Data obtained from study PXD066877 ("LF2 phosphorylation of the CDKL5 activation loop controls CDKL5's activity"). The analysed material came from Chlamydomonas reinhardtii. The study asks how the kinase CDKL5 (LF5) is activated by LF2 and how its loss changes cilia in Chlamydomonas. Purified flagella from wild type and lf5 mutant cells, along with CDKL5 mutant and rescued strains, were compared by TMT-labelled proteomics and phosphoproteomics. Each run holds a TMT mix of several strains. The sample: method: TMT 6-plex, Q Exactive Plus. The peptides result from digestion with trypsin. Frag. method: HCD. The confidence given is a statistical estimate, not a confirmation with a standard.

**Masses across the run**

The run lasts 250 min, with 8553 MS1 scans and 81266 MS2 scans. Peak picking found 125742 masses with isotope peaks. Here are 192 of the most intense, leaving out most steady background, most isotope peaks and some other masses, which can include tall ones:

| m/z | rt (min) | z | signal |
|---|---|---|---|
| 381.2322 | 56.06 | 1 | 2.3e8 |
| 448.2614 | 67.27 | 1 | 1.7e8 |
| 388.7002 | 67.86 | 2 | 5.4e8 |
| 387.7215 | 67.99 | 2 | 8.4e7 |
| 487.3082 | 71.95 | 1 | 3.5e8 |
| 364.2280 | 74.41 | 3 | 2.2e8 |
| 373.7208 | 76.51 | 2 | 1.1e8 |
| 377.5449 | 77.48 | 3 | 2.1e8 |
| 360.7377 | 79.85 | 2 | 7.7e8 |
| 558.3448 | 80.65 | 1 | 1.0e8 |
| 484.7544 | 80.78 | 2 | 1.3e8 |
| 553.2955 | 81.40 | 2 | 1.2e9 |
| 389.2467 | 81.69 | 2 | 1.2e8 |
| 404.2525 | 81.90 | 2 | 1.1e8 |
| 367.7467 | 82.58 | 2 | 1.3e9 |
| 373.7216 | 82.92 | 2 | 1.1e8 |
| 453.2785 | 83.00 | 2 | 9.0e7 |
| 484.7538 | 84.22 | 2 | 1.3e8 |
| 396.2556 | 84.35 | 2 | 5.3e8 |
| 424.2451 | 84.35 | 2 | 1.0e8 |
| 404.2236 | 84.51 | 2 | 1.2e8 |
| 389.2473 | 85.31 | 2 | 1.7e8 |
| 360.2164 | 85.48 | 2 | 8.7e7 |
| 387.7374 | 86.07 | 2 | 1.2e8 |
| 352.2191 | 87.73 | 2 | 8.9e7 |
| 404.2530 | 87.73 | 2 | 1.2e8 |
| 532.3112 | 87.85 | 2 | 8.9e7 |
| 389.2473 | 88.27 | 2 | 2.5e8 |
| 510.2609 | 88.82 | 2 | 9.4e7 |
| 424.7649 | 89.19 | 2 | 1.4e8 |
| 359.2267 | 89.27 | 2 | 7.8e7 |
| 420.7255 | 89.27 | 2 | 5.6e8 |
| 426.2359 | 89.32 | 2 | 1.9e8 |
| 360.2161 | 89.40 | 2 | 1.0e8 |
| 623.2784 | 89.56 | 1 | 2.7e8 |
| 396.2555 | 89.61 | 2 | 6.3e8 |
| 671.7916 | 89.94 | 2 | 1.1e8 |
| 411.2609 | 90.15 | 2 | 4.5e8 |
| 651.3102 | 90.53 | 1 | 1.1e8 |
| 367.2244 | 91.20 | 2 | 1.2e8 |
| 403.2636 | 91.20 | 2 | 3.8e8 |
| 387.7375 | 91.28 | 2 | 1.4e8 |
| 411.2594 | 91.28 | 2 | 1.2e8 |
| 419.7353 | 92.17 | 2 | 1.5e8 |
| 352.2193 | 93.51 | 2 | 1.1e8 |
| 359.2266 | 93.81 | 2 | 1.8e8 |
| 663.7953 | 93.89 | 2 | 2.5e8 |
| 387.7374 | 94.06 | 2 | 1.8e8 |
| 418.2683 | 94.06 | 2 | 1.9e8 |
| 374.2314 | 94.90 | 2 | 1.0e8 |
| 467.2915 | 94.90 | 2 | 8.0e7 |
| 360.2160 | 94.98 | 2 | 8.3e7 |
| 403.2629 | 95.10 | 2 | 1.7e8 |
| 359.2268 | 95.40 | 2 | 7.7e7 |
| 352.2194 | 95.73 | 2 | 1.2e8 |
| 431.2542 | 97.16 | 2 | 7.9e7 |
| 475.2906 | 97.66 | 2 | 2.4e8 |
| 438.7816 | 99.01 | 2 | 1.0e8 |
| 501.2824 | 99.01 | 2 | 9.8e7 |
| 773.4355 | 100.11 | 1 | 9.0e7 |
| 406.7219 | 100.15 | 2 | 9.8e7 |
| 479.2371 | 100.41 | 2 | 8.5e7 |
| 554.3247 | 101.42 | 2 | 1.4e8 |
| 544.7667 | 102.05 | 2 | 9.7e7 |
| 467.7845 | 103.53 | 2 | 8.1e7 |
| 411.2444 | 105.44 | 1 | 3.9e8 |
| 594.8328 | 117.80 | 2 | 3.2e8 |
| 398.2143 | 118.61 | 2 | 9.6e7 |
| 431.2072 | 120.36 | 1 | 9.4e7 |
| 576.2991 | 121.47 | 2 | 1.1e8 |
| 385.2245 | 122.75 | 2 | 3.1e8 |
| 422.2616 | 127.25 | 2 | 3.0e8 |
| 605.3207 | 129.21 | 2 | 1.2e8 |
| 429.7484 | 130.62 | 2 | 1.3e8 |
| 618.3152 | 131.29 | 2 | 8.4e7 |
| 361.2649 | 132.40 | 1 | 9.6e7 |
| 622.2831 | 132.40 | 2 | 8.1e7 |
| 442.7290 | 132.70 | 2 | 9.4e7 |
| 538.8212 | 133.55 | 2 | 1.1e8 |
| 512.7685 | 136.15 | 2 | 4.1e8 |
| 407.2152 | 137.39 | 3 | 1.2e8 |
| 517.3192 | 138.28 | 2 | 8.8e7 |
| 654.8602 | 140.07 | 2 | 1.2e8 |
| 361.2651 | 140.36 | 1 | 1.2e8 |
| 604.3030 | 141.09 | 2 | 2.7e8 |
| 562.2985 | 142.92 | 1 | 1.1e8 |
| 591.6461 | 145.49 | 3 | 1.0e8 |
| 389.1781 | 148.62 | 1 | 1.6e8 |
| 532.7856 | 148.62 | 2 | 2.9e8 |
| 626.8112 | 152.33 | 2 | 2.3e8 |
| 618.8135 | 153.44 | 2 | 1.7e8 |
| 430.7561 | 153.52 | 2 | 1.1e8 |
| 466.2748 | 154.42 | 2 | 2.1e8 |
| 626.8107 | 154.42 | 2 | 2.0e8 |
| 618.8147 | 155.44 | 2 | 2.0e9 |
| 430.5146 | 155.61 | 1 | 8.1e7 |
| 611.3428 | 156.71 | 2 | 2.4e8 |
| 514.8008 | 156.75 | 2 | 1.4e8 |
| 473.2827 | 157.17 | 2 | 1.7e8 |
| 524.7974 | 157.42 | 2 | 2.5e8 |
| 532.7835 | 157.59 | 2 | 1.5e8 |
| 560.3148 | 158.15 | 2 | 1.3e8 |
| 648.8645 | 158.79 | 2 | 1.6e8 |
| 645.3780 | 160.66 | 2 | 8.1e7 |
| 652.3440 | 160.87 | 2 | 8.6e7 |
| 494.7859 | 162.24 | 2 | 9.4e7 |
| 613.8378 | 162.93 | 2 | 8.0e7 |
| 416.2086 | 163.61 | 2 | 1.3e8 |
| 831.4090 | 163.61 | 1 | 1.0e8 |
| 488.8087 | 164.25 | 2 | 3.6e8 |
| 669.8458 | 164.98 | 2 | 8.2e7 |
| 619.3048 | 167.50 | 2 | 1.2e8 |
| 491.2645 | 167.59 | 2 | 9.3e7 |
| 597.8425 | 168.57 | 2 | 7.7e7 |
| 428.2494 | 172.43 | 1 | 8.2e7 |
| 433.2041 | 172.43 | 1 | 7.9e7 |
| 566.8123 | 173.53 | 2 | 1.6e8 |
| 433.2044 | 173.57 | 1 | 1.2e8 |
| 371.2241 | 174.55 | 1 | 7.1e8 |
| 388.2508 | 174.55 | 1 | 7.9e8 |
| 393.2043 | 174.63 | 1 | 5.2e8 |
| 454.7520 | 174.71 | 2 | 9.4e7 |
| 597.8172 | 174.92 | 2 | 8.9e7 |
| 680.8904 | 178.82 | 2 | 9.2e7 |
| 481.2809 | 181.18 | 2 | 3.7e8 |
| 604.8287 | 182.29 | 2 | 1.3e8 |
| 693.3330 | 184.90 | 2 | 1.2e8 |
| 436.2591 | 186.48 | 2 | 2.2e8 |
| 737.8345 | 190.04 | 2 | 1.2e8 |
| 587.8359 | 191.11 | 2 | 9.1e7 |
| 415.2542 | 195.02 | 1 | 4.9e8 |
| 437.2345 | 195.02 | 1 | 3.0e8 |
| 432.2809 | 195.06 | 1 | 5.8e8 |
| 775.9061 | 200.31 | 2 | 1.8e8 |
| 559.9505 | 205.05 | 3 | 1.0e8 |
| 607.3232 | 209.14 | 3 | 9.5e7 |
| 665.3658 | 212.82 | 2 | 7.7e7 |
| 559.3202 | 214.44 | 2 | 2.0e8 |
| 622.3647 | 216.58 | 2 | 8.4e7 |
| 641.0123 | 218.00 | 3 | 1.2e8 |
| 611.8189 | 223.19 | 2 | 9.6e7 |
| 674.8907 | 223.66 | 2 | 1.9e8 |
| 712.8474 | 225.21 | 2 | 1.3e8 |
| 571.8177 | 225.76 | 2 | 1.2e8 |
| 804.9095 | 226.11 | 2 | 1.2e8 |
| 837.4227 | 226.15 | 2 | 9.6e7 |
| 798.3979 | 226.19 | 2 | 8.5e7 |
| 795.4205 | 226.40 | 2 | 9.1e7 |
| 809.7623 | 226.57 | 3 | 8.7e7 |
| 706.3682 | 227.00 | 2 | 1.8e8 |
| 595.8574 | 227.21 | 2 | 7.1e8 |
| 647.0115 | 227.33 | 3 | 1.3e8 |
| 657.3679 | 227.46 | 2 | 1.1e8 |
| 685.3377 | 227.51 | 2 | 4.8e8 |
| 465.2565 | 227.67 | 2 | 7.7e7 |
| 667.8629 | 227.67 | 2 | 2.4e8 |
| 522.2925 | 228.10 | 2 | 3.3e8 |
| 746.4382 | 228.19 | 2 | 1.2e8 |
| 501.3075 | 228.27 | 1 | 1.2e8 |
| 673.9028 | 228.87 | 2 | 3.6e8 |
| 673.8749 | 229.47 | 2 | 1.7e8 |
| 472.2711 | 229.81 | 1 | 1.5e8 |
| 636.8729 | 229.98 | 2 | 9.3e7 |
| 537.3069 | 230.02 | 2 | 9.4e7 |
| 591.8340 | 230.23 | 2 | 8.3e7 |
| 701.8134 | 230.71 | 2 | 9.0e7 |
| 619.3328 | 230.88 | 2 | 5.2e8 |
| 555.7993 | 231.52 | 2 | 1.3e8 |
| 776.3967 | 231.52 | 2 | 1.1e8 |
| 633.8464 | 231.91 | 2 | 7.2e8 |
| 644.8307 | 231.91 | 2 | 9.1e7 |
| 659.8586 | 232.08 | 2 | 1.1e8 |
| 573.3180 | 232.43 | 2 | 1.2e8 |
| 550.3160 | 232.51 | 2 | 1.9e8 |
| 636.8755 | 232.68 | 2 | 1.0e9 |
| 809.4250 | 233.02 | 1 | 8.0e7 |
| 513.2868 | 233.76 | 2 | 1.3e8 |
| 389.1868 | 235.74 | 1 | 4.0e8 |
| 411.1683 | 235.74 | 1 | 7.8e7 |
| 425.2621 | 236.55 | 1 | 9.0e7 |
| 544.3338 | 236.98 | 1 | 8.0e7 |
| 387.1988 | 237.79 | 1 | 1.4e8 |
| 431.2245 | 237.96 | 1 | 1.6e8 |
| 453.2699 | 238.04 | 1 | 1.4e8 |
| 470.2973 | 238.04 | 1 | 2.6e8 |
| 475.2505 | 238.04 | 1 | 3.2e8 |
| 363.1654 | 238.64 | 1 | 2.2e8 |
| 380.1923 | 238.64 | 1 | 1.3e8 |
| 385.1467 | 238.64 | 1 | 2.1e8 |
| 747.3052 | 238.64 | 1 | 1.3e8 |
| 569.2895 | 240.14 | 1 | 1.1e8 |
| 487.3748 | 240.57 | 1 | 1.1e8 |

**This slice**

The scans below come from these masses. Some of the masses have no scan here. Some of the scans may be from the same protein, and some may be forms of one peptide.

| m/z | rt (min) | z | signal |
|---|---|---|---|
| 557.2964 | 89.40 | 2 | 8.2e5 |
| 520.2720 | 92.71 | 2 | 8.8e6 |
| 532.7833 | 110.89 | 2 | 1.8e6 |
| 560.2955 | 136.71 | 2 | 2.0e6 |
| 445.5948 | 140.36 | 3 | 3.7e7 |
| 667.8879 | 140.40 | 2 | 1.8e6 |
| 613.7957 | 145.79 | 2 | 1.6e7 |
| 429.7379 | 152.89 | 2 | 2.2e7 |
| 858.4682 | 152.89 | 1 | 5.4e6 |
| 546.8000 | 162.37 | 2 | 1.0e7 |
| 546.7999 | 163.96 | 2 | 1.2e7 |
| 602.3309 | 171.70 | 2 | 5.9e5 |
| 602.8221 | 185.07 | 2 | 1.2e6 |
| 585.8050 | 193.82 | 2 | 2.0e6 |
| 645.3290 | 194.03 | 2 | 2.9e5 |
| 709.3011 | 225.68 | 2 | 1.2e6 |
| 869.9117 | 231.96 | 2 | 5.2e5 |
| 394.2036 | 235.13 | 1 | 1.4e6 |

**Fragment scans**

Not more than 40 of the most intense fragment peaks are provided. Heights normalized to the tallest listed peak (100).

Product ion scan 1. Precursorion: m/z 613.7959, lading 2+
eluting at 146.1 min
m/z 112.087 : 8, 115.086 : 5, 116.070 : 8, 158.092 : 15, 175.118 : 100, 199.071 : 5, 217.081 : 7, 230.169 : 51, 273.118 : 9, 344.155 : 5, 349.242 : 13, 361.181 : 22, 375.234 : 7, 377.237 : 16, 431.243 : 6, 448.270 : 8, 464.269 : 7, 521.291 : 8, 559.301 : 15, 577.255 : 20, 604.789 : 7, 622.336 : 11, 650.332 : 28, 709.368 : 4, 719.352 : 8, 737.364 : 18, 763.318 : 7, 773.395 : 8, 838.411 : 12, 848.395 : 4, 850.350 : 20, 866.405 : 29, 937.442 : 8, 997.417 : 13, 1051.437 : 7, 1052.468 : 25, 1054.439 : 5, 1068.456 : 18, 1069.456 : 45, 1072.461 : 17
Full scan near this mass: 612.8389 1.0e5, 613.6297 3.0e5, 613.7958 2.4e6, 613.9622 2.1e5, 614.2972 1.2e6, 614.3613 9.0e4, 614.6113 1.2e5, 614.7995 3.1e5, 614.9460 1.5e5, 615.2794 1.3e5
Leading candidate: (tmt)-FSGESEADR (99%)
Source protein: Uncharacterized protein (CHLRE_04g217914v5, A0A2K3DTF4)
Matched peaks:
m/z 112.087 : 8 = R-NH3 immonium, 115.086 : 5 = n/a, 116.070 : 8 = n/a, 158.092 : 15 = y1-NH3+, 175.118 : 100 = y1+, 199.071 : 5 = internal ES-H2O, 217.081 : 7 = internal ES, 230.169 : 51 = whole tag, 273.118 : 9 = y2-NH3+, 344.155 : 5 = y3-NH3+, 349.242 : 13 = a1+, 361.181 : 22 = y3+, 375.234 : 7 = n/a, 377.237 : 16 = b1+, 431.243 : 6 = n/a, 448.270 : 8 = n/a, 464.269 : 7 = b2+, 521.291 : 8 = b3+, 559.301 : 15 = n/a, 577.255 : 20 = y5+, 604.789 : 7 = prec-H2O++, 622.336 : 11 = a4+, 650.332 : 28 = b4+, 709.368 : 4 = a5+, 719.352 : 8 = b5-H2O+, 737.364 : 18 = b5+, 763.318 : 7 = y7+, 773.395 : 8 = n/a, 838.411 : 12 = a6+, 848.395 : 4 = b6-H2O+, 850.350 : 20 = y8+, 866.405 : 29 = b6+, 937.442 : 8 = b7+, 997.417 : 13 = n/a, 1051.437 : 7 = n/a, 1052.468 : 25 = b8+, 1054.439 : 5 = n/a, 1068.456 : 18 = n/a, 1069.456 : 45 = n/a, 1072.461 : 17 = n/a

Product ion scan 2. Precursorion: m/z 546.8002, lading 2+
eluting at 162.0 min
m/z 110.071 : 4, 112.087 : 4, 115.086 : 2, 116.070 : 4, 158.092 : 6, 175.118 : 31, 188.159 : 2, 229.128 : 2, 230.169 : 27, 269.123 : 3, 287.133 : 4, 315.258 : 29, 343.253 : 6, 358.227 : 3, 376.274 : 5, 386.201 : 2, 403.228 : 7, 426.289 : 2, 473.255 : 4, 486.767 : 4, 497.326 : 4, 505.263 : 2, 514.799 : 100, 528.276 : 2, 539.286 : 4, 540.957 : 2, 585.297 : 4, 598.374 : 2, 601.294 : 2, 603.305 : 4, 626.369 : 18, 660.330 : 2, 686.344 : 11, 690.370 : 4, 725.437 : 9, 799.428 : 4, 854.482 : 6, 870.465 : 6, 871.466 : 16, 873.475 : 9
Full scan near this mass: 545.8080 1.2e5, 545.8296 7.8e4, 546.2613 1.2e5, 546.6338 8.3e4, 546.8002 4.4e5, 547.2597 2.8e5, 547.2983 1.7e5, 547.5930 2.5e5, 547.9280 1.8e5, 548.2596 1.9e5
Leading candidate: (tmt)-IM(ox)AEVER (98%)
Source protein: Uncharacterized protein (CHLRE_04g217914v5, A0A2K3DTF4)
Matched peaks:
m/z 110.071 : 4 = n/a, 112.087 : 4 = R-NH3 immonium, 115.086 : 2 = n/a, 116.070 : 4 = n/a, 158.092 : 6 = y1-NH3+, 175.118 : 31 = y1+, 188.159 : 2 = n/a, 229.128 : 2 = n/a, 230.169 : 27 = whole tag, 269.123 : 3 = n/a, 287.133 : 4 = y2-NH3+, 315.258 : 29 = a1+, 343.253 : 6 = b1+, 358.227 : 3 = n/a, 376.274 : 5 = n/a, 386.201 : 2 = y3-NH3+, 403.228 : 7 = y3+, 426.289 : 2 = b2-CH4SO+, 473.255 : 4 = n/a, 486.767 : 4 = n/a, 497.326 : 4 = b3-CH4SO+, 505.263 : 2 = n/a, 514.799 : 100 = prec-CH4SO++, 528.276 : 2 = n/a, 539.286 : 4 = n/a, 540.957 : 2 = n/a, 585.297 : 4 = y5-H2O+, 598.374 : 2 = n/a, 601.294 : 2 = n/a, 603.305 : 4 = y5+, 626.369 : 18 = b4-CH4SO+, 660.330 : 2 = n/a, 686.344 : 11 = y6-CH4SO+, 690.370 : 4 = b4+, 725.437 : 9 = b5-CH4SO+, 799.428 : 4 = n/a, 854.482 : 6 = b6-CH4SO+, 870.465 : 6 = n/a, 871.466 : 16 = n/a, 873.475 : 9 = n/a

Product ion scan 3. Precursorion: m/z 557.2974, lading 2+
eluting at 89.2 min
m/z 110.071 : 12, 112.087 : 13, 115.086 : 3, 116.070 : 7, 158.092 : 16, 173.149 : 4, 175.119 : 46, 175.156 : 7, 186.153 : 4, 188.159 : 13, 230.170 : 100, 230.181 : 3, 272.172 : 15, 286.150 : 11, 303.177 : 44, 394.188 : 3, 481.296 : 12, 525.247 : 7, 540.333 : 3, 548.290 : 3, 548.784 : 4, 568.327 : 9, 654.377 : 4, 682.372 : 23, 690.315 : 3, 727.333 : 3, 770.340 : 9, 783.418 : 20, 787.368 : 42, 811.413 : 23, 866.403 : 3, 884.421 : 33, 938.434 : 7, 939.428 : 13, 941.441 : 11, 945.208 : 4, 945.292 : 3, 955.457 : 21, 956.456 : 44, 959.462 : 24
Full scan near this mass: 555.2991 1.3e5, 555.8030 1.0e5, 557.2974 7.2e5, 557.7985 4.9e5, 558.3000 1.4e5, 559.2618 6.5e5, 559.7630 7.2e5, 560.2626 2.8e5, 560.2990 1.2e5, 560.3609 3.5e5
Leading candidate: (tmt)-PPGSNEQR (99%)
Source protein: Uncharacterized protein (CHLRE_04g217914v5, A0A2K3DTF4)
Matched peaks:
m/z 110.071 : 12 = n/a, 112.087 : 13 = R-NH3 immonium, 115.086 : 3 = n/a, 116.070 : 7 = n/a, 158.092 : 16 = y1-NH3+, 173.149 : 4 = n/a, 175.119 : 46 = y1+, 175.156 : 7 = n/a, 186.153 : 4 = n/a, 188.159 : 13 = n/a, 230.170 : 100 = whole tag, 230.181 : 3 = n/a, 272.172 : 15 = n/a, 286.150 : 11 = y2-NH3+, 303.177 : 44 = y2+, 394.188 : 3 = y7++, 481.296 : 12 = b3+, 525.247 : 7 = n/a, 540.333 : 3 = a4+, 548.290 : 3 = prec-H2O++, 548.784 : 4 = prec-NH3++, 568.327 : 9 = b4+, 654.377 : 4 = a5+, 682.372 : 23 = b5+, 690.315 : 3 = y6+, 727.333 : 3 = n/a, 770.340 : 9 = y7-NH3+, 783.418 : 20 = a6+, 787.368 : 42 = y7+, 811.413 : 23 = b6+, 866.403 : 3 = n/a, 884.421 : 33 = n/a, 938.434 : 7 = n/a, 939.428 : 13 = n/a, 941.441 : 11 = n/a, 945.208 : 4 = n/a, 945.292 : 3 = n/a, 955.457 : 21 = n/a, 956.456 : 44 = n/a, 959.462 : 24 = n/a

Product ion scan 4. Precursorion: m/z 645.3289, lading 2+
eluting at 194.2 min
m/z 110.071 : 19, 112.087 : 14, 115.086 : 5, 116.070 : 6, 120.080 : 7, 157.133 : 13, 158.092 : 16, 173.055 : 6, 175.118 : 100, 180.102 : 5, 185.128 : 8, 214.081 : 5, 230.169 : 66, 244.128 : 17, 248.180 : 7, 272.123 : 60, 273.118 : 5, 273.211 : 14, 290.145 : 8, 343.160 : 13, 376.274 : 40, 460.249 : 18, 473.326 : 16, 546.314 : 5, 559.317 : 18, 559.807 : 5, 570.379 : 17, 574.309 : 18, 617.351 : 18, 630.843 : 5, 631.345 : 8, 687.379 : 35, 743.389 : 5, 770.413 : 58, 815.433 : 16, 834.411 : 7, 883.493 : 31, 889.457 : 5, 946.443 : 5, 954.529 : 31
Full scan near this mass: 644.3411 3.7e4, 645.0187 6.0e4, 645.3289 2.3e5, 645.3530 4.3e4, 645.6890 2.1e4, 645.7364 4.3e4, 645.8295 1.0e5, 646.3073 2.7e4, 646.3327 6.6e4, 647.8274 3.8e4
Leading candidate: DGVAIM(ox)QVAVDR (99%)
Source protein: Uncharacterized protein (CHLRE_08g362650v5, A0A2K3DGM1)
Matched peaks:
m/z 110.071 : 19 = n/a, 112.087 : 14 = R-NH3 immonium, 115.086 : 5 = n/a, 116.070 : 6 = n/a, 120.080 : 7 = n/a, 157.133 : 13 = internal AI-CO, 158.092 : 16 = y1-NH3+, 173.055 : 6 = b2+, 175.118 : 100 = y1+, 180.102 : 5 = n/a, 185.128 : 8 = internal AI, 214.081 : 5 = n/a, 230.169 : 66 = n/a, 244.128 : 17 = a3+, 248.180 : 7 = n/a, 272.123 : 60 = b3+, 273.118 : 5 = y2-NH3+, 273.211 : 14 = n/a, 290.145 : 8 = y2+, 343.160 : 13 = b4+, 376.274 : 40 = n/a, 460.249 : 18 = y4+, 473.326 : 16 = n/a, 546.314 : 5 = n/a, 559.317 : 18 = y5+, 559.807 : 5 = n/a, 570.379 : 17 = n/a, 574.309 : 18 = n/a, 617.351 : 18 = n/a, 630.843 : 5 = n/a, 631.345 : 8 = n/a, 687.379 : 35 = y6+, 743.389 : 5 = n/a, 770.413 : 58 = y7-CH4SO+, 815.433 : 16 = n/a, 834.411 : 7 = y7+, 883.493 : 31 = y8-CH4SO+, 889.457 : 5 = n/a, 946.443 : 5 = n/a, 954.529 : 31 = y9-CH4SO+

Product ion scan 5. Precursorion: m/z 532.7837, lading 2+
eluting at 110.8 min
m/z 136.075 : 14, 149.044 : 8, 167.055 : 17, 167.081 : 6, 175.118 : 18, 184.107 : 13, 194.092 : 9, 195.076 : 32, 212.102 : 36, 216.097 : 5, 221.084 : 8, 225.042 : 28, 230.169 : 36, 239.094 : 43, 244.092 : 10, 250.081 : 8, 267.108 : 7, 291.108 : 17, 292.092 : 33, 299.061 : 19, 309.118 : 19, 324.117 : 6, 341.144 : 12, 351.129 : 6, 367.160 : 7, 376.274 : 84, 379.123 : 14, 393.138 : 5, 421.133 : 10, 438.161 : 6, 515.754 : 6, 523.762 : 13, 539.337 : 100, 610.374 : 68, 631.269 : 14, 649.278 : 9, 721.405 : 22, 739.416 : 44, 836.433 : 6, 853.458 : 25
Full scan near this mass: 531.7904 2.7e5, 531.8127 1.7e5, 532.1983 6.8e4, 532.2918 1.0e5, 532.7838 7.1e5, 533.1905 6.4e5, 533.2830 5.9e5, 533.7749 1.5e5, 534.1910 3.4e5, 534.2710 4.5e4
Leading candidate: NPNEAYK(tmt) (99%)
Source protein: Uncharacterized protein (CHLRE_08g362650v5, A0A2K3DGM1)
Matched peaks:
m/z 136.075 : 14 = Y immonium, 149.044 : 8 = n/a, 167.055 : 17 = n/a, 167.081 : 6 = n/a, 175.118 : 18 = n/a, 184.107 : 13 = a2+, 194.092 : 9 = b2-H2O+, 195.076 : 32 = b2-NH3+, 212.102 : 36 = b2+, 216.097 : 5 = internal NE-CO, 221.084 : 8 = n/a, 225.042 : 28 = n/a, 230.169 : 36 = whole tag, 239.094 : 43 = n/a, 244.092 : 10 = internal NE, 250.081 : 8 = n/a, 267.108 : 7 = n/a, 291.108 : 17 = n/a, 292.092 : 33 = n/a, 299.061 : 19 = n/a, 309.118 : 19 = b3-NH3+, 324.117 : 6 = n/a, 341.144 : 12 = internal PNE, 351.129 : 6 = n/a, 367.160 : 7 = n/a, 376.274 : 84 = y1+, 379.123 : 14 = n/a, 393.138 : 5 = n/a, 421.133 : 10 = n/a, 438.161 : 6 = b4-NH3+, 515.754 : 6 = n/a, 523.762 : 13 = n/a, 539.337 : 100 = y2+, 610.374 : 68 = y3+, 631.269 : 14 = n/a, 649.278 : 9 = n/a, 721.405 : 22 = y4-H2O+, 739.416 : 44 = y4+, 836.433 : 6 = y5-NH3+, 853.458 : 25 = y5+

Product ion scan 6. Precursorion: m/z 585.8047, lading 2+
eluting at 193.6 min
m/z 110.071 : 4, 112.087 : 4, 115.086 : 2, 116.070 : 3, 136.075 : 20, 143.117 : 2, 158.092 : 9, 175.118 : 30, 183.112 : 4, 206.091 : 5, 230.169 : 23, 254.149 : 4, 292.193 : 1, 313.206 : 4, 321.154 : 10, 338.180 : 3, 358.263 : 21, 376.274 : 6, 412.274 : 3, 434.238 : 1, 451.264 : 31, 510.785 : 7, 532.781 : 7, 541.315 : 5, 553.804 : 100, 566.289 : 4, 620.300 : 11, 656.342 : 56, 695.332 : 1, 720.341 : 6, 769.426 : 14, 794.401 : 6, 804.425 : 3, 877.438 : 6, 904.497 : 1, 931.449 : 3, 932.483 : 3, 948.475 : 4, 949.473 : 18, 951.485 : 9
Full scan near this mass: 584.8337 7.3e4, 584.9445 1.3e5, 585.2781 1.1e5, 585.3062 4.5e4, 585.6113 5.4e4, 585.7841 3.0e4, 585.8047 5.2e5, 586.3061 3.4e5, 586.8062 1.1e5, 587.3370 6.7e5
Leading candidate: (tmt)-M(ox)VEDIYR (99%)
Source protein: Uncharacterized protein (CHLRE_08g362650v5, A0A2K3DGM1)
Matched peaks:
m/z 110.071 : 4 = n/a, 112.087 : 4 = R-NH3 immonium, 115.086 : 2 = n/a, 116.070 : 3 = n/a, 136.075 : 20 = Y immonium, 143.117 : 2 = n/a, 158.092 : 9 = y1-NH3+, 175.118 : 30 = y1+, 183.112 : 4 = n/a, 206.091 : 5 = n/a, 230.169 : 23 = whole tag, 254.149 : 4 = n/a, 292.193 : 1 = n/a, 313.206 : 4 = n/a, 321.154 : 10 = y2-NH3+, 338.180 : 3 = y2+, 358.263 : 21 = n/a, 376.274 : 6 = n/a, 412.274 : 3 = b2-CH4SO+, 434.238 : 1 = y3-NH3+, 451.264 : 31 = y3+, 510.785 : 7 = n/a, 532.781 : 7 = n/a, 541.315 : 5 = b3-CH4SO+, 553.804 : 100 = prec-CH4SO++, 566.289 : 4 = y4+, 620.300 : 11 = n/a, 656.342 : 56 = b4-CH4SO+, 695.332 : 1 = y5+, 720.341 : 6 = b4+, 769.426 : 14 = b5-CH4SO+, 794.401 : 6 = y6+, 804.425 : 3 = n/a, 877.438 : 6 = n/a, 904.497 : 1 = n/a, 931.449 : 3 = n/a, 932.483 : 3 = b6-CH4SO+, 948.475 : 4 = n/a, 949.473 : 18 = n/a, 951.485 : 9 = n/a

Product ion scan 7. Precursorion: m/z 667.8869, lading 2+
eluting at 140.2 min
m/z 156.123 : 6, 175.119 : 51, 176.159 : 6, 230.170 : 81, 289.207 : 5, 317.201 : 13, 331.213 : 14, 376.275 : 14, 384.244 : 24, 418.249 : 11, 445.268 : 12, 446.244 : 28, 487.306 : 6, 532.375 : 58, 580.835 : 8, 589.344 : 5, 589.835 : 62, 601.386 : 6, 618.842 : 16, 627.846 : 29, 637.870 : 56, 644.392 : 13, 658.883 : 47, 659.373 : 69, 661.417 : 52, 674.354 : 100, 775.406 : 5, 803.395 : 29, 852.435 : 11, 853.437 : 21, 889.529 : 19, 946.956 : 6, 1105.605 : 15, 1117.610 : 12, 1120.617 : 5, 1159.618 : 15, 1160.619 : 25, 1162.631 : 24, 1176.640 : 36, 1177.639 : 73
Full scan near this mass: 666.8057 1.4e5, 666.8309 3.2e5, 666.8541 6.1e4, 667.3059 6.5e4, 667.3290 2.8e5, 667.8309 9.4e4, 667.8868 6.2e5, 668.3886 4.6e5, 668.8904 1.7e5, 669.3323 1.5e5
Leading candidate: (tmt)-SELDEK(tmt)R (95%)
Source protein: Uncharacterized protein (CHLRE_04g217914v5, A0A2K3DTF4)
Matched peaks:
m/z 156.123 : 6 = n/a, 175.119 : 51 = y1+, 176.159 : 6 = n/a, 230.170 : 81 = whole tag, 289.207 : 5 = a1+, 317.201 : 13 = b1+, 331.213 : 14 = n/a, 376.275 : 14 = n/a, 384.244 : 24 = n/a, 418.249 : 11 = a2+, 445.268 : 12 = y5++, 446.244 : 28 = b2+, 487.306 : 6 = internal EK(tmt), 532.375 : 58 = y2+, 580.835 : 8 = b6++, 589.344 : 5 = n/a, 589.835 : 62 = n/a, 601.386 : 6 = n/a, 618.842 : 16 = n/a, 627.846 : 29 = n/a, 637.870 : 56 = n/a, 644.392 : 13 = y3-NH3+, 658.883 : 47 = prec-H2O++, 659.373 : 69 = prec-NH3++, 661.417 : 52 = y3+, 674.354 : 100 = b4+, 775.406 : 5 = a5+, 803.395 : 29 = b5+, 852.435 : 11 = n/a, 853.437 : 21 = n/a, 889.529 : 19 = y5+, 946.956 : 6 = n/a, 1105.605 : 15 = n/a, 1117.610 : 12 = n/a, 1120.617 : 5 = n/a, 1159.618 : 15 = n/a, 1160.619 : 25 = n/a, 1162.631 : 24 = n/a, 1176.640 : 36 = n/a, 1177.639 : 73 = n/a

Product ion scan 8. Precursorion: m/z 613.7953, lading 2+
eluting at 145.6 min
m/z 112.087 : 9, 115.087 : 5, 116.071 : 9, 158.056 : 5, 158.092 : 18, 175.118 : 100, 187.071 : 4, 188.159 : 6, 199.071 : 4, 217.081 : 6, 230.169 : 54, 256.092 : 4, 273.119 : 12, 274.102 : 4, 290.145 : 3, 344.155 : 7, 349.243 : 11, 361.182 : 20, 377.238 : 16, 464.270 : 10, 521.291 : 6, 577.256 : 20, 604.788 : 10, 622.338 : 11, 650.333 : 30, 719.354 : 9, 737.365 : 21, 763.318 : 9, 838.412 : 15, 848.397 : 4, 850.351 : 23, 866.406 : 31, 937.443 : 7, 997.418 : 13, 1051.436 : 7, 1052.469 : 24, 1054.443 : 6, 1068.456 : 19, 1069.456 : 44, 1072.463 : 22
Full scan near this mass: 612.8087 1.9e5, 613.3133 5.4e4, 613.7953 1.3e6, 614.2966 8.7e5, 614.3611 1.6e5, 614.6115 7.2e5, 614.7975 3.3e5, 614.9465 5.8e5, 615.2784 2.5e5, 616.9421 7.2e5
Same precursor as scan 1. Shared peaks include that scan's b6+, b7+, b8+, y1+, y3+, y5+, y7+ and y8+.
Leading candidate: (tmt)-FSGESEADR (99%)
Source protein: Uncharacterized protein (CHLRE_04g217914v5, A0A2K3DTF4)
Matched peaks:
m/z 112.087 : 9 = R-NH3 immonium, 115.087 : 5 = n/a, 116.071 : 9 = n/a, 158.056 : 5 = n/a, 158.092 : 18 = y1-NH3+, 175.118 : 100 = y1+, 187.071 : 4 = internal GE, 188.159 : 6 = n/a, 199.071 : 4 = internal ES-H2O, 217.081 : 6 = internal ES, 230.169 : 54 = whole tag, 256.092 : 4 = internal SGE-H2O, 273.119 : 12 = y2-NH3+, 274.102 : 4 = internal SGE, 290.145 : 3 = y2+, 344.155 : 7 = y3-NH3+, 349.243 : 11 = a1+, 361.182 : 20 = y3+, 377.238 : 16 = b1+, 464.270 : 10 = b2+, 521.291 : 6 = b3+, 577.256 : 20 = y5+, 604.788 : 10 = prec-H2O++, 622.338 : 11 = a4+, 650.333 : 30 = b4+, 719.354 : 9 = b5-H2O+, 737.365 : 21 = b5+, 763.318 : 9 = y7+, 838.412 : 15 = a6+, 848.397 : 4 = b6-H2O+, 850.351 : 23 = y8+, 866.406 : 31 = b6+, 937.443 : 7 = b7+, 997.418 : 13 = n/a, 1051.436 : 7 = n/a, 1052.469 : 24 = b8+, 1054.443 : 6 = n/a, 1068.456 : 19 = n/a, 1069.456 : 44 = n/a, 1072.463 : 22 = n/a

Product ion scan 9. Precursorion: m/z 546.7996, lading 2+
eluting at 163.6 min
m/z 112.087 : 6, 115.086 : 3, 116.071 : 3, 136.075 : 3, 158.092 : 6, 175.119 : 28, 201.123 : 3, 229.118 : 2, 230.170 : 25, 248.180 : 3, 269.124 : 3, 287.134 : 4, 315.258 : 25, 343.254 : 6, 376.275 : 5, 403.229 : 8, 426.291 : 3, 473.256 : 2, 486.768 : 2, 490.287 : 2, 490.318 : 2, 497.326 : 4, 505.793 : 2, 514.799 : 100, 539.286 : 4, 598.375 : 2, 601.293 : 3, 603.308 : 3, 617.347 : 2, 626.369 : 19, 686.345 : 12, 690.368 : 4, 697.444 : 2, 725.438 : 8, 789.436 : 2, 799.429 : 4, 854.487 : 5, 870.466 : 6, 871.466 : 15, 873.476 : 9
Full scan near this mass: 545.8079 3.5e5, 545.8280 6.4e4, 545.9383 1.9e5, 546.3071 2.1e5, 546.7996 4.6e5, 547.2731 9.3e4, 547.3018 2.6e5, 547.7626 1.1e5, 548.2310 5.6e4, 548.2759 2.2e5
The same precursor as scan 2, but 2 min later. The peaks in common include that scan's b1+, b4+, y1+, y3+ and y5+.
Leading candidate: (tmt)-IM(ox)AEVER (98%)
Source protein: Uncharacterized protein (CHLRE_04g217914v5, A0A2K3DTF4)
Matched peaks:
m/z 112.087 : 6 = R-NH3 immonium, 115.086 : 3 = n/a, 116.071 : 3 = n/a, 136.075 : 3 = n/a, 158.092 : 6 = y1-NH3+, 175.119 : 28 = y1+, 201.123 : 3 = n/a, 229.118 : 2 = n/a, 230.170 : 25 = whole tag, 248.180 : 3 = n/a, 269.124 : 3 = n/a, 287.134 : 4 = y2-NH3+, 315.258 : 25 = a1+, 343.254 : 6 = b1+, 376.275 : 5 = n/a, 403.229 : 8 = y3+, 426.291 : 3 = b2-CH4SO+, 473.256 : 2 = n/a, 486.768 : 2 = n/a, 490.287 : 2 = b2+, 490.318 : 2 = n/a, 497.326 : 4 = b3-CH4SO+, 505.793 : 2 = n/a, 514.799 : 100 = prec-CH4SO++, 539.286 : 4 = n/a, 598.375 : 2 = n/a, 601.293 : 3 = n/a, 603.308 : 3 = y5+, 617.347 : 2 = n/a, 626.369 : 19 = b4-CH4SO+, 686.345 : 12 = y6-CH4SO+, 690.368 : 4 = b4+, 697.444 : 2 = n/a, 725.438 : 8 = b5-CH4SO+, 789.436 : 2 = b5+, 799.429 : 4 = n/a, 854.487 : 5 = n/a, 870.466 : 6 = n/a, 871.466 : 15 = n/a, 873.476 : 9 = n/a

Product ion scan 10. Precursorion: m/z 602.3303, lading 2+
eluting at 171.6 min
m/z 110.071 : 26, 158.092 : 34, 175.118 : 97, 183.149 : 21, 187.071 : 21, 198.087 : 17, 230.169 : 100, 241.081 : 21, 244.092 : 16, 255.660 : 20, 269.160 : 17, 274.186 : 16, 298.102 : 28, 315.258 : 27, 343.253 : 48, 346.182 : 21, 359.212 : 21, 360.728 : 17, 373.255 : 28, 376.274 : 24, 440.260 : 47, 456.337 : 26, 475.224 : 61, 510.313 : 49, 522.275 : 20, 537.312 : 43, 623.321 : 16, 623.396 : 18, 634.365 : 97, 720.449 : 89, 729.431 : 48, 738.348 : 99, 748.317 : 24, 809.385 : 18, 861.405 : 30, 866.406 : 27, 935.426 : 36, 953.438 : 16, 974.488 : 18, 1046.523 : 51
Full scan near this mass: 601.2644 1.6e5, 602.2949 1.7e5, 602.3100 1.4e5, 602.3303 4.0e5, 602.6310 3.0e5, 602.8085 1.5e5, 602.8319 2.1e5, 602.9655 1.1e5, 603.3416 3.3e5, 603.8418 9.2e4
Leading candidate: (tmt)-LITGDENGR (99%)
Source protein: Uncharacterized protein (CHLRE_08g362650v5, A0A2K3DGM1)
Matched peaks:
m/z 110.071 : 26 = n/a, 158.092 : 34 = y1-NH3+, 175.118 : 97 = y1+, 183.149 : 21 = n/a, 187.071 : 21 = n/a, 198.087 : 17 = n/a, 230.169 : 100 = whole tag, 241.081 : 21 = n/a, 244.092 : 16 = n/a, 255.660 : 20 = n/a, 269.160 : 17 = n/a, 274.186 : 16 = n/a, 298.102 : 28 = n/a, 315.258 : 27 = a1+, 343.253 : 48 = b1+, 346.182 : 21 = y3+, 359.212 : 21 = n/a, 360.728 : 17 = n/a, 373.255 : 28 = n/a, 376.274 : 24 = n/a, 440.260 : 47 = n/a, 456.337 : 26 = b2+, 475.224 : 61 = y4+, 510.313 : 49 = n/a, 522.275 : 20 = n/a, 537.312 : 43 = n/a, 623.321 : 16 = n/a, 623.396 : 18 = n/a, 634.365 : 97 = n/a, 720.449 : 89 = n/a, 729.431 : 48 = b5+, 738.348 : 99 = n/a, 748.317 : 24 = y7+, 809.385 : 18 = n/a, 861.405 : 30 = y8+, 866.406 : 27 = n/a, 935.426 : 36 = n/a, 953.438 : 16 = n/a, 974.488 : 18 = n/a, 1046.523 : 51 = n/a
Likely interfering peptide: (tmt)-EYTDAGSAM(ox)PPPPAR, charge 3, m/z 602.30; its peaks: y4+ 440.260, b2+ 522.275, y5+ 537.312, b3+ 623.321, y6+ 634.365, b4+ 738.348, b5+ 809.385, b6+ 866.406, b7+ 953.438

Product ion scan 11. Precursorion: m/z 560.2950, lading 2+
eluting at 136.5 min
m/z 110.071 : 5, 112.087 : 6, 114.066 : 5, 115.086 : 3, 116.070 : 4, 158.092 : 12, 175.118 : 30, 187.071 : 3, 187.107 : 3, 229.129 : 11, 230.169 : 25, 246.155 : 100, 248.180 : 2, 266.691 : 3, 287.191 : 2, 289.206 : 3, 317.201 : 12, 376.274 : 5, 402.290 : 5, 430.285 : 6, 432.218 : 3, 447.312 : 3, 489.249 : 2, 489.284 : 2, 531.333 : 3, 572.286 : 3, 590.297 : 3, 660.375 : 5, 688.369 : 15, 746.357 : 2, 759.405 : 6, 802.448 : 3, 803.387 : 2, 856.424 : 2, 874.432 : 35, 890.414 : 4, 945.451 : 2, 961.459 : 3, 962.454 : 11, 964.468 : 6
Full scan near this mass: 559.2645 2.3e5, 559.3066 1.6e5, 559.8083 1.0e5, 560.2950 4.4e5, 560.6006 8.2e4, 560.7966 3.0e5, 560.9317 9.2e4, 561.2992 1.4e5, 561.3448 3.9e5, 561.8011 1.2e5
Leading candidate: (tmt)-SIEEADAR (85%)
Source protein: Uncharacterized protein (CHLRE_08g362650v5, A0A2K3DGM1)
Matched peaks:
m/z 110.071 : 5 = n/a, 112.087 : 6 = R-NH3 immonium, 114.066 : 5 = n/a, 115.086 : 3 = n/a, 116.070 : 4 = n/a, 158.092 : 12 = y1-NH3+, 175.118 : 30 = y1+, 187.071 : 3 = internal AD, 187.107 : 3 = n/a, 229.129 : 11 = y2-NH3+, 230.169 : 25 = whole tag, 246.155 : 100 = y2+, 248.180 : 2 = n/a, 266.691 : 3 = n/a, 287.191 : 2 = n/a, 289.206 : 3 = a1+, 317.201 : 12 = b1+, 376.274 : 5 = n/a, 402.290 : 5 = a2+, 430.285 : 6 = b2+, 432.218 : 3 = y4+, 447.312 : 3 = n/a, 489.249 : 2 = n/a, 489.284 : 2 = n/a, 531.333 : 3 = a3+, 572.286 : 3 = n/a, 590.297 : 3 = n/a, 660.375 : 5 = a4+, 688.369 : 15 = b4+, 746.357 : 2 = n/a, 759.405 : 6 = b5+, 802.448 : 3 = n/a, 803.387 : 2 = y7+, 856.424 : 2 = b6-H2O+, 874.432 : 35 = b6+, 890.414 : 4 = n/a, 945.451 : 2 = n/a, 961.459 : 3 = n/a, 962.454 : 11 = n/a, 964.468 : 6 = n/a

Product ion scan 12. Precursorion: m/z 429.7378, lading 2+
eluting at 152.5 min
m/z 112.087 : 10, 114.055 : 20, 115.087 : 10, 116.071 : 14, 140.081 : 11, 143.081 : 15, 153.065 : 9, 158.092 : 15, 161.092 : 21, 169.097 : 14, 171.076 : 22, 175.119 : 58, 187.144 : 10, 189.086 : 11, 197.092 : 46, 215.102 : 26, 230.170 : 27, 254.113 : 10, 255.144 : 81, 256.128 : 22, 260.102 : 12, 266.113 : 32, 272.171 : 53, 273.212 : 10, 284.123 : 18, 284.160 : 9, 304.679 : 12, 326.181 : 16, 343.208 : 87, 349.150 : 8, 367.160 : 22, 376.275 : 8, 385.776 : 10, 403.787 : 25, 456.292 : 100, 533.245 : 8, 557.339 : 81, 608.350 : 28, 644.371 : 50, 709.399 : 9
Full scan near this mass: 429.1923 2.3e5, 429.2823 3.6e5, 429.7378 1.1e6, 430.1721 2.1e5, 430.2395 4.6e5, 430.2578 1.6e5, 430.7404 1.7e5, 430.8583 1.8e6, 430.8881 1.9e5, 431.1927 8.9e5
Leading candidate: (ac)-ATSTLAPR (99%)
Source protein: Uncharacterized protein (CHLRE_04g217914v5, A0A2K3DTF4)
Matched peaks:
m/z 112.087 : 10 = R-NH3 immonium, 114.055 : 20 = b1+, 115.087 : 10 = n/a, 116.071 : 14 = n/a, 140.081 : 11 = n/a, 143.081 : 15 = n/a, 153.065 : 9 = n/a, 158.092 : 15 = y1-NH3+, 161.092 : 21 = internal TS-CO, 169.097 : 14 = internal AP, 171.076 : 22 = internal TS-H2O, 175.119 : 58 = y1+, 187.144 : 10 = n/a, 189.086 : 11 = internal TS, 197.092 : 46 = b2-H2O+, 215.102 : 26 = b2+, 230.170 : 27 = n/a, 254.113 : 10 = n/a, 255.144 : 81 = y2-NH3+, 256.128 : 22 = n/a, 260.102 : 12 = n/a, 266.113 : 32 = n/a, 272.171 : 53 = y2+, 273.212 : 10 = n/a, 284.123 : 18 = b3-H2O+, 284.160 : 9 = n/a, 304.679 : 12 = n/a, 326.181 : 16 = y3-NH3+, 343.208 : 87 = y3+, 349.150 : 8 = n/a, 367.160 : 22 = n/a, 376.275 : 8 = n/a, 385.776 : 10 = n/a, 403.787 : 25 = n/a, 456.292 : 100 = y4+, 533.245 : 8 = n/a, 557.339 : 81 = y5+, 608.350 : 28 = n/a, 644.371 : 50 = y6+, 709.399 : 9 = n/a

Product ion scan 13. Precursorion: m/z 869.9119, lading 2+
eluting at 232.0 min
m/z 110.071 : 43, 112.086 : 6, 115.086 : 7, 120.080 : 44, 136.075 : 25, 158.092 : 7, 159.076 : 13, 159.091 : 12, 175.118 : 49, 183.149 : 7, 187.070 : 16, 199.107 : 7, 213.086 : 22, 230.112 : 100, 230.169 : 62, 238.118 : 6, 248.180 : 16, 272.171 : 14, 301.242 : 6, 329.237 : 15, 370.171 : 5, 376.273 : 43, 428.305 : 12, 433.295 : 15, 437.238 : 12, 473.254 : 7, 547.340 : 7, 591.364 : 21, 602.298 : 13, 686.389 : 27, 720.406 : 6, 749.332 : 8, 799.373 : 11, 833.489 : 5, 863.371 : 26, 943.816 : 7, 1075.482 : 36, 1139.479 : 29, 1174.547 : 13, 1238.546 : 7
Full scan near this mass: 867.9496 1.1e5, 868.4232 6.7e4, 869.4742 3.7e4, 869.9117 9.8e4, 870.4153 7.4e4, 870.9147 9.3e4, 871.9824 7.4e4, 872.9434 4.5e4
Leading candidate: (tmt)-QDEM(ox)NFEVLGTPN (99%)
Source protein: Uncharacterized protein (CHLRE_04g217914v5, A0A2K3DTF4)
Matched peaks:
m/z 110.071 : 43 = n/a, 112.086 : 6 = n/a, 115.086 : 7 = n/a, 120.080 : 44 = F immonium, 136.075 : 25 = n/a, 158.092 : 7 = n/a, 159.076 : 13 = n/a, 159.091 : 12 = n/a, 175.118 : 49 = n/a, 183.149 : 7 = n/a, 187.070 : 16 = n/a, 199.107 : 7 = n/a, 213.086 : 22 = y2-NH3+, 230.112 : 100 = y2+, 230.169 : 62 = whole tag, 238.118 : 6 = n/a, 248.180 : 16 = n/a, 272.171 : 14 = n/a, 301.242 : 6 = n/a, 329.237 : 15 = n/a, 370.171 : 5 = y4-H2O+, 376.273 : 43 = n/a, 428.305 : 12 = n/a, 433.295 : 15 = n/a, 437.238 : 12 = n/a, 473.254 : 7 = b2+, 547.340 : 7 = n/a, 591.364 : 21 = n/a, 602.298 : 13 = b3+, 686.389 : 27 = n/a, 720.406 : 6 = n/a, 749.332 : 8 = b4+, 799.373 : 11 = b5-CH4SO+, 833.489 : 5 = n/a, 863.371 : 26 = b5+, 943.816 : 7 = n/a, 1075.482 : 36 = b7-CH4SO+, 1139.479 : 29 = b7+, 1174.547 : 13 = b8-CH4SO+, 1238.546 : 7 = b8+

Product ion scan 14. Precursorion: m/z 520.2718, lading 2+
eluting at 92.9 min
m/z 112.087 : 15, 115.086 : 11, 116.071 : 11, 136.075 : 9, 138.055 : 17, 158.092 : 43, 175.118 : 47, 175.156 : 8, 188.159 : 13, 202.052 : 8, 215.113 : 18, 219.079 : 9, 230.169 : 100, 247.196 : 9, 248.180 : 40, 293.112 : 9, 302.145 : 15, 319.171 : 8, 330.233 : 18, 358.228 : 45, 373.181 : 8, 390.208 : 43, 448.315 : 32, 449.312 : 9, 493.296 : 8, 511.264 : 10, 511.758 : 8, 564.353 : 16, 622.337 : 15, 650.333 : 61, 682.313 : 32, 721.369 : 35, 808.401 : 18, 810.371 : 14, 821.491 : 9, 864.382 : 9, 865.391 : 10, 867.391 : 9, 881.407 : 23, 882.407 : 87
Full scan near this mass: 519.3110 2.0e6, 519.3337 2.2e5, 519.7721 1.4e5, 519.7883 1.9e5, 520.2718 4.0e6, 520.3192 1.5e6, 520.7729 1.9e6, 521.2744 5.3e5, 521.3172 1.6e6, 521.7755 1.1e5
Leading candidate: (tmt)-QYEASGR (75%)
Source protein: Uncharacterized protein (CHLRE_08g362650v5, A0A2K3DGM1), if the peptide is right
Matched peaks:
m/z 112.087 : 15 = R-NH3 immonium, 115.086 : 11 = n/a, 116.071 : 11 = n/a, 136.075 : 9 = Y immonium, 138.055 : 17 = n/a, 158.092 : 43 = y1-NH3+, 175.118 : 47 = y1+, 175.156 : 8 = n/a, 188.159 : 13 = n/a, 202.052 : 8 = n/a, 215.113 : 18 = y2-NH3+, 219.079 : 9 = n/a, 230.169 : 100 = whole tag, 247.196 : 9 = n/a, 248.180 : 40 = n/a, 293.112 : 9 = internal YE, 302.145 : 15 = y3-NH3+, 319.171 : 8 = y3+, 330.233 : 18 = a1+, 358.228 : 45 = b1+, 373.181 : 8 = y4-NH3+, 390.208 : 43 = y4+, 448.315 : 32 = n/a, 449.312 : 9 = n/a, 493.296 : 8 = a2+, 511.264 : 10 = prec-H2O++, 511.758 : 8 = prec-NH3++, 564.353 : 16 = n/a, 622.337 : 15 = a3+, 650.333 : 61 = b3+, 682.313 : 32 = y6+, 721.369 : 35 = b4+, 808.401 : 18 = b5+, 810.371 : 14 = n/a, 821.491 : 9 = n/a, 864.382 : 9 = n/a, 865.391 : 10 = n/a, 867.391 : 9 = n/a, 881.407 : 23 = n/a, 882.407 : 87 = n/a

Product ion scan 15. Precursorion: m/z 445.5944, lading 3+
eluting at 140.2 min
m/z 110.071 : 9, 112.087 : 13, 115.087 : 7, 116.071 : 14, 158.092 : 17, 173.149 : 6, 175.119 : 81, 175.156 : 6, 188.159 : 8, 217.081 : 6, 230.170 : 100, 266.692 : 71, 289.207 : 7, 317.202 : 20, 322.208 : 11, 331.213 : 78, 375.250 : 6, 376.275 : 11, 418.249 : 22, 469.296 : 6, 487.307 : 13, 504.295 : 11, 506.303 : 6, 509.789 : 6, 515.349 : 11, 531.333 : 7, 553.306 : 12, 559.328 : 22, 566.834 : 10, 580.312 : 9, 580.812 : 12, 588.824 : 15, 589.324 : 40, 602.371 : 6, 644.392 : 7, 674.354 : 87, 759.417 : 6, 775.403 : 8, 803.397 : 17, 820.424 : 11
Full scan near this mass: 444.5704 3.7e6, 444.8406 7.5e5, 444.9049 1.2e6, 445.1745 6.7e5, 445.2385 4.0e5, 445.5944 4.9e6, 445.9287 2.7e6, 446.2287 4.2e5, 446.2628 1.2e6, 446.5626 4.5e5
Same neutral mass as scan 7, at another charge and at about the same time. Shared peaks include that scan's b1+, b4+, b5+ and y1+.
Leading candidate: (tmt)-SELDEK(tmt)R (99%)
Source protein: Uncharacterized protein (CHLRE_04g217914v5, A0A2K3DTF4)
Matched peaks:
m/z 110.071 : 9 = n/a, 112.087 : 13 = R-NH3 immonium, 115.087 : 7 = n/a, 116.071 : 14 = n/a, 158.092 : 17 = y1-NH3+, 173.149 : 6 = n/a, 175.119 : 81 = y1+, 175.156 : 6 = n/a, 188.159 : 8 = n/a, 217.081 : 6 = n/a, 230.170 : 100 = whole tag, 266.692 : 71 = y2++, 289.207 : 7 = a1+, 317.202 : 20 = b1+, 322.208 : 11 = y3-H2O++, 331.213 : 78 = y3++, 375.250 : 6 = n/a, 376.275 : 11 = n/a, 418.249 : 22 = a2+, 469.296 : 6 = internal EK(tmt)-H2O, 487.307 : 13 = internal EK(tmt), 504.295 : 11 = n/a, 506.303 : 6 = n/a, 509.789 : 6 = y6++, 515.349 : 11 = y2-NH3+, 531.333 : 7 = a3+, 553.306 : 12 = n/a, 559.328 : 22 = b3+, 566.834 : 10 = n/a, 580.312 : 9 = n/a, 580.812 : 12 = n/a, 588.824 : 15 = n/a, 589.324 : 40 = n/a, 602.371 : 6 = n/a, 644.392 : 7 = y3-NH3+, 674.354 : 87 = b4+, 759.417 : 6 = y4-NH3+, 775.403 : 8 = a5+, 803.397 : 17 = b5+, 820.424 : 11 = n/a

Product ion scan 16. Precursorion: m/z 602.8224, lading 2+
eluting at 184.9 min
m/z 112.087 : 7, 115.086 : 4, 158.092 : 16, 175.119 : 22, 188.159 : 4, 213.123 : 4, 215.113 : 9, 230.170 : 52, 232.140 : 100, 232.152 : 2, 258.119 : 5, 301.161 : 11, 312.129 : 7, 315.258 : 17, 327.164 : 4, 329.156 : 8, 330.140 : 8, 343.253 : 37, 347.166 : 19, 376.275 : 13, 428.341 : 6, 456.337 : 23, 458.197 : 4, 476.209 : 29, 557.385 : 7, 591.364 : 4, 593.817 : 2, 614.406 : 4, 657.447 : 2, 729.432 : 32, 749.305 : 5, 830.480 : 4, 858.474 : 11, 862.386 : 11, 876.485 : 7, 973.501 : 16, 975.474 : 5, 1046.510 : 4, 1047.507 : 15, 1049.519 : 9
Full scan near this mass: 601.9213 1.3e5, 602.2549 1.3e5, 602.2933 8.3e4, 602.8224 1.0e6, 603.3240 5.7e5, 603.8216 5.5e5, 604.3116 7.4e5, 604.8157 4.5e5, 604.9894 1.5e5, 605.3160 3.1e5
Compared with scan 10, this peptide measures about 0.98 Da heavier. Shared peaks include that scan's b1+, b2+, b5+ and y1+. Moved by the same mass: scan 10's y3+ to 347.166, y4+ to 476.209, y7+ to 749.305, y8+ to 862.386.
Leading candidate: (tmt)-LITGDEN(deam)GR (99%)
Source protein: Uncharacterized protein (CHLRE_08g362650v5, A0A2K3DGM1)
Matched peaks:
m/z 112.087 : 7 = R-NH3 immonium, 115.086 : 4 = n/a, 158.092 : 16 = y1-NH3+, 175.119 : 22 = y1+, 188.159 : 4 = n/a, 213.123 : 4 = n/a, 215.113 : 9 = y2-NH3+, 230.170 : 52 = whole tag, 232.140 : 100 = y2+, 232.152 : 2 = n/a, 258.119 : 5 = n/a, 301.161 : 11 = n/a, 312.129 : 7 = n/a, 315.258 : 17 = a1+, 327.164 : 4 = n/a, 329.156 : 8 = y3-H2O+, 330.140 : 8 = y3-NH3+, 343.253 : 37 = b1+, 347.166 : 19 = y3+, 376.275 : 13 = n/a, 428.341 : 6 = a2+, 456.337 : 23 = b2+, 458.197 : 4 = y4-H2O+, 476.209 : 29 = y4+, 557.385 : 7 = b3+, 591.364 : 4 = n/a, 593.817 : 2 = prec-H2O++, 614.406 : 4 = b4+, 657.447 : 2 = n/a, 729.432 : 32 = b5+, 749.305 : 5 = y7+, 830.480 : 4 = a6+, 858.474 : 11 = b6+, 862.386 : 11 = y8+, 876.485 : 7 = n/a, 973.501 : 16 = b7+, 975.474 : 5 = n/a, 1046.510 : 4 = n/a, 1047.507 : 15 = n/a, 1049.519 : 9 = n/a

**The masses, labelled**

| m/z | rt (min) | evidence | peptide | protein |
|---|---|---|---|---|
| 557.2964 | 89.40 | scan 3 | (tmt)-PPGSNEQR | Uncharacterized protein (A0A2K3DTF4) |
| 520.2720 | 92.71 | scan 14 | (tmt)-QYEASGR (uncertain) | Uncharacterized protein (A0A2K3DGM1), if the peptide is right |
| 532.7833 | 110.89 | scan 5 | NPNEAYK(tmt) | Uncharacterized protein (A0A2K3DGM1) |
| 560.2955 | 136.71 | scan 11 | (tmt)-SIEEADAR | Uncharacterized protein (A0A2K3DGM1) |
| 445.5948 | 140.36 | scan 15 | (tmt)-SELDEK(tmt)R | Uncharacterized protein (A0A2K3DTF4) |
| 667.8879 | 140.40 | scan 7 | (tmt)-SELDEK(tmt)R | Uncharacterized protein (A0A2K3DTF4) |
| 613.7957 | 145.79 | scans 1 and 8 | (tmt)-FSGESEADR | Uncharacterized protein (A0A2K3DTF4) |
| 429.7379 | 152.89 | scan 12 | (ac)-ATSTLAPR | Uncharacterized protein (A0A2K3DTF4) |
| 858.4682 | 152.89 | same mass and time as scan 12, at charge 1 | (ac)-ATSTLAPR | Uncharacterized protein (A0A2K3DTF4) |
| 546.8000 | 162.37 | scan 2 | (tmt)-IM(ox)AEVER | Uncharacterized protein (A0A2K3DTF4) |
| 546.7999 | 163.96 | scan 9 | (tmt)-IM(ox)AEVER | Uncharacterized protein (A0A2K3DTF4) |
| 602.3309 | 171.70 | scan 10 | (tmt)-LITGDENGR | Uncharacterized protein (A0A2K3DGM1) |
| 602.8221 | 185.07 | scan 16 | (tmt)-LITGDEN(deam)GR | Uncharacterized protein (A0A2K3DGM1) |
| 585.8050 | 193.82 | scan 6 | (tmt)-M(ox)VEDIYR | Uncharacterized protein (A0A2K3DGM1) |
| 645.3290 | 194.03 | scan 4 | DGVAIM(ox)QVAVDR | Uncharacterized protein (A0A2K3DGM1) |
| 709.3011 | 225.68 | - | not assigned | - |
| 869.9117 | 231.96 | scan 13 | (tmt)-QDEM(ox)NFEVLGTPN | Uncharacterized protein (A0A2K3DTF4) |
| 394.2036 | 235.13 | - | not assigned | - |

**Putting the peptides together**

- Scans 1, 2, 3, 7, 8, 9, 12, 13 and 15: 6 peptides of Uncharacterized protein (CHLRE_04g217914v5, A0A2K3DTF4). These scans cover residues 2-9, 209-216, 327-339, 650-656, 695-703 and 746-752 of its 1316 residues.
- Scans 4, 5, 6, 10, 11 and 16: 5 peptides of Uncharacterized protein (CHLRE_08g362650v5, A0A2K3DGM1). These scans cover residues 118-126, 389-400, 786-793, 1339-1345 and 1365-1371 of its 1409 residues. Scan 14 may belong here too.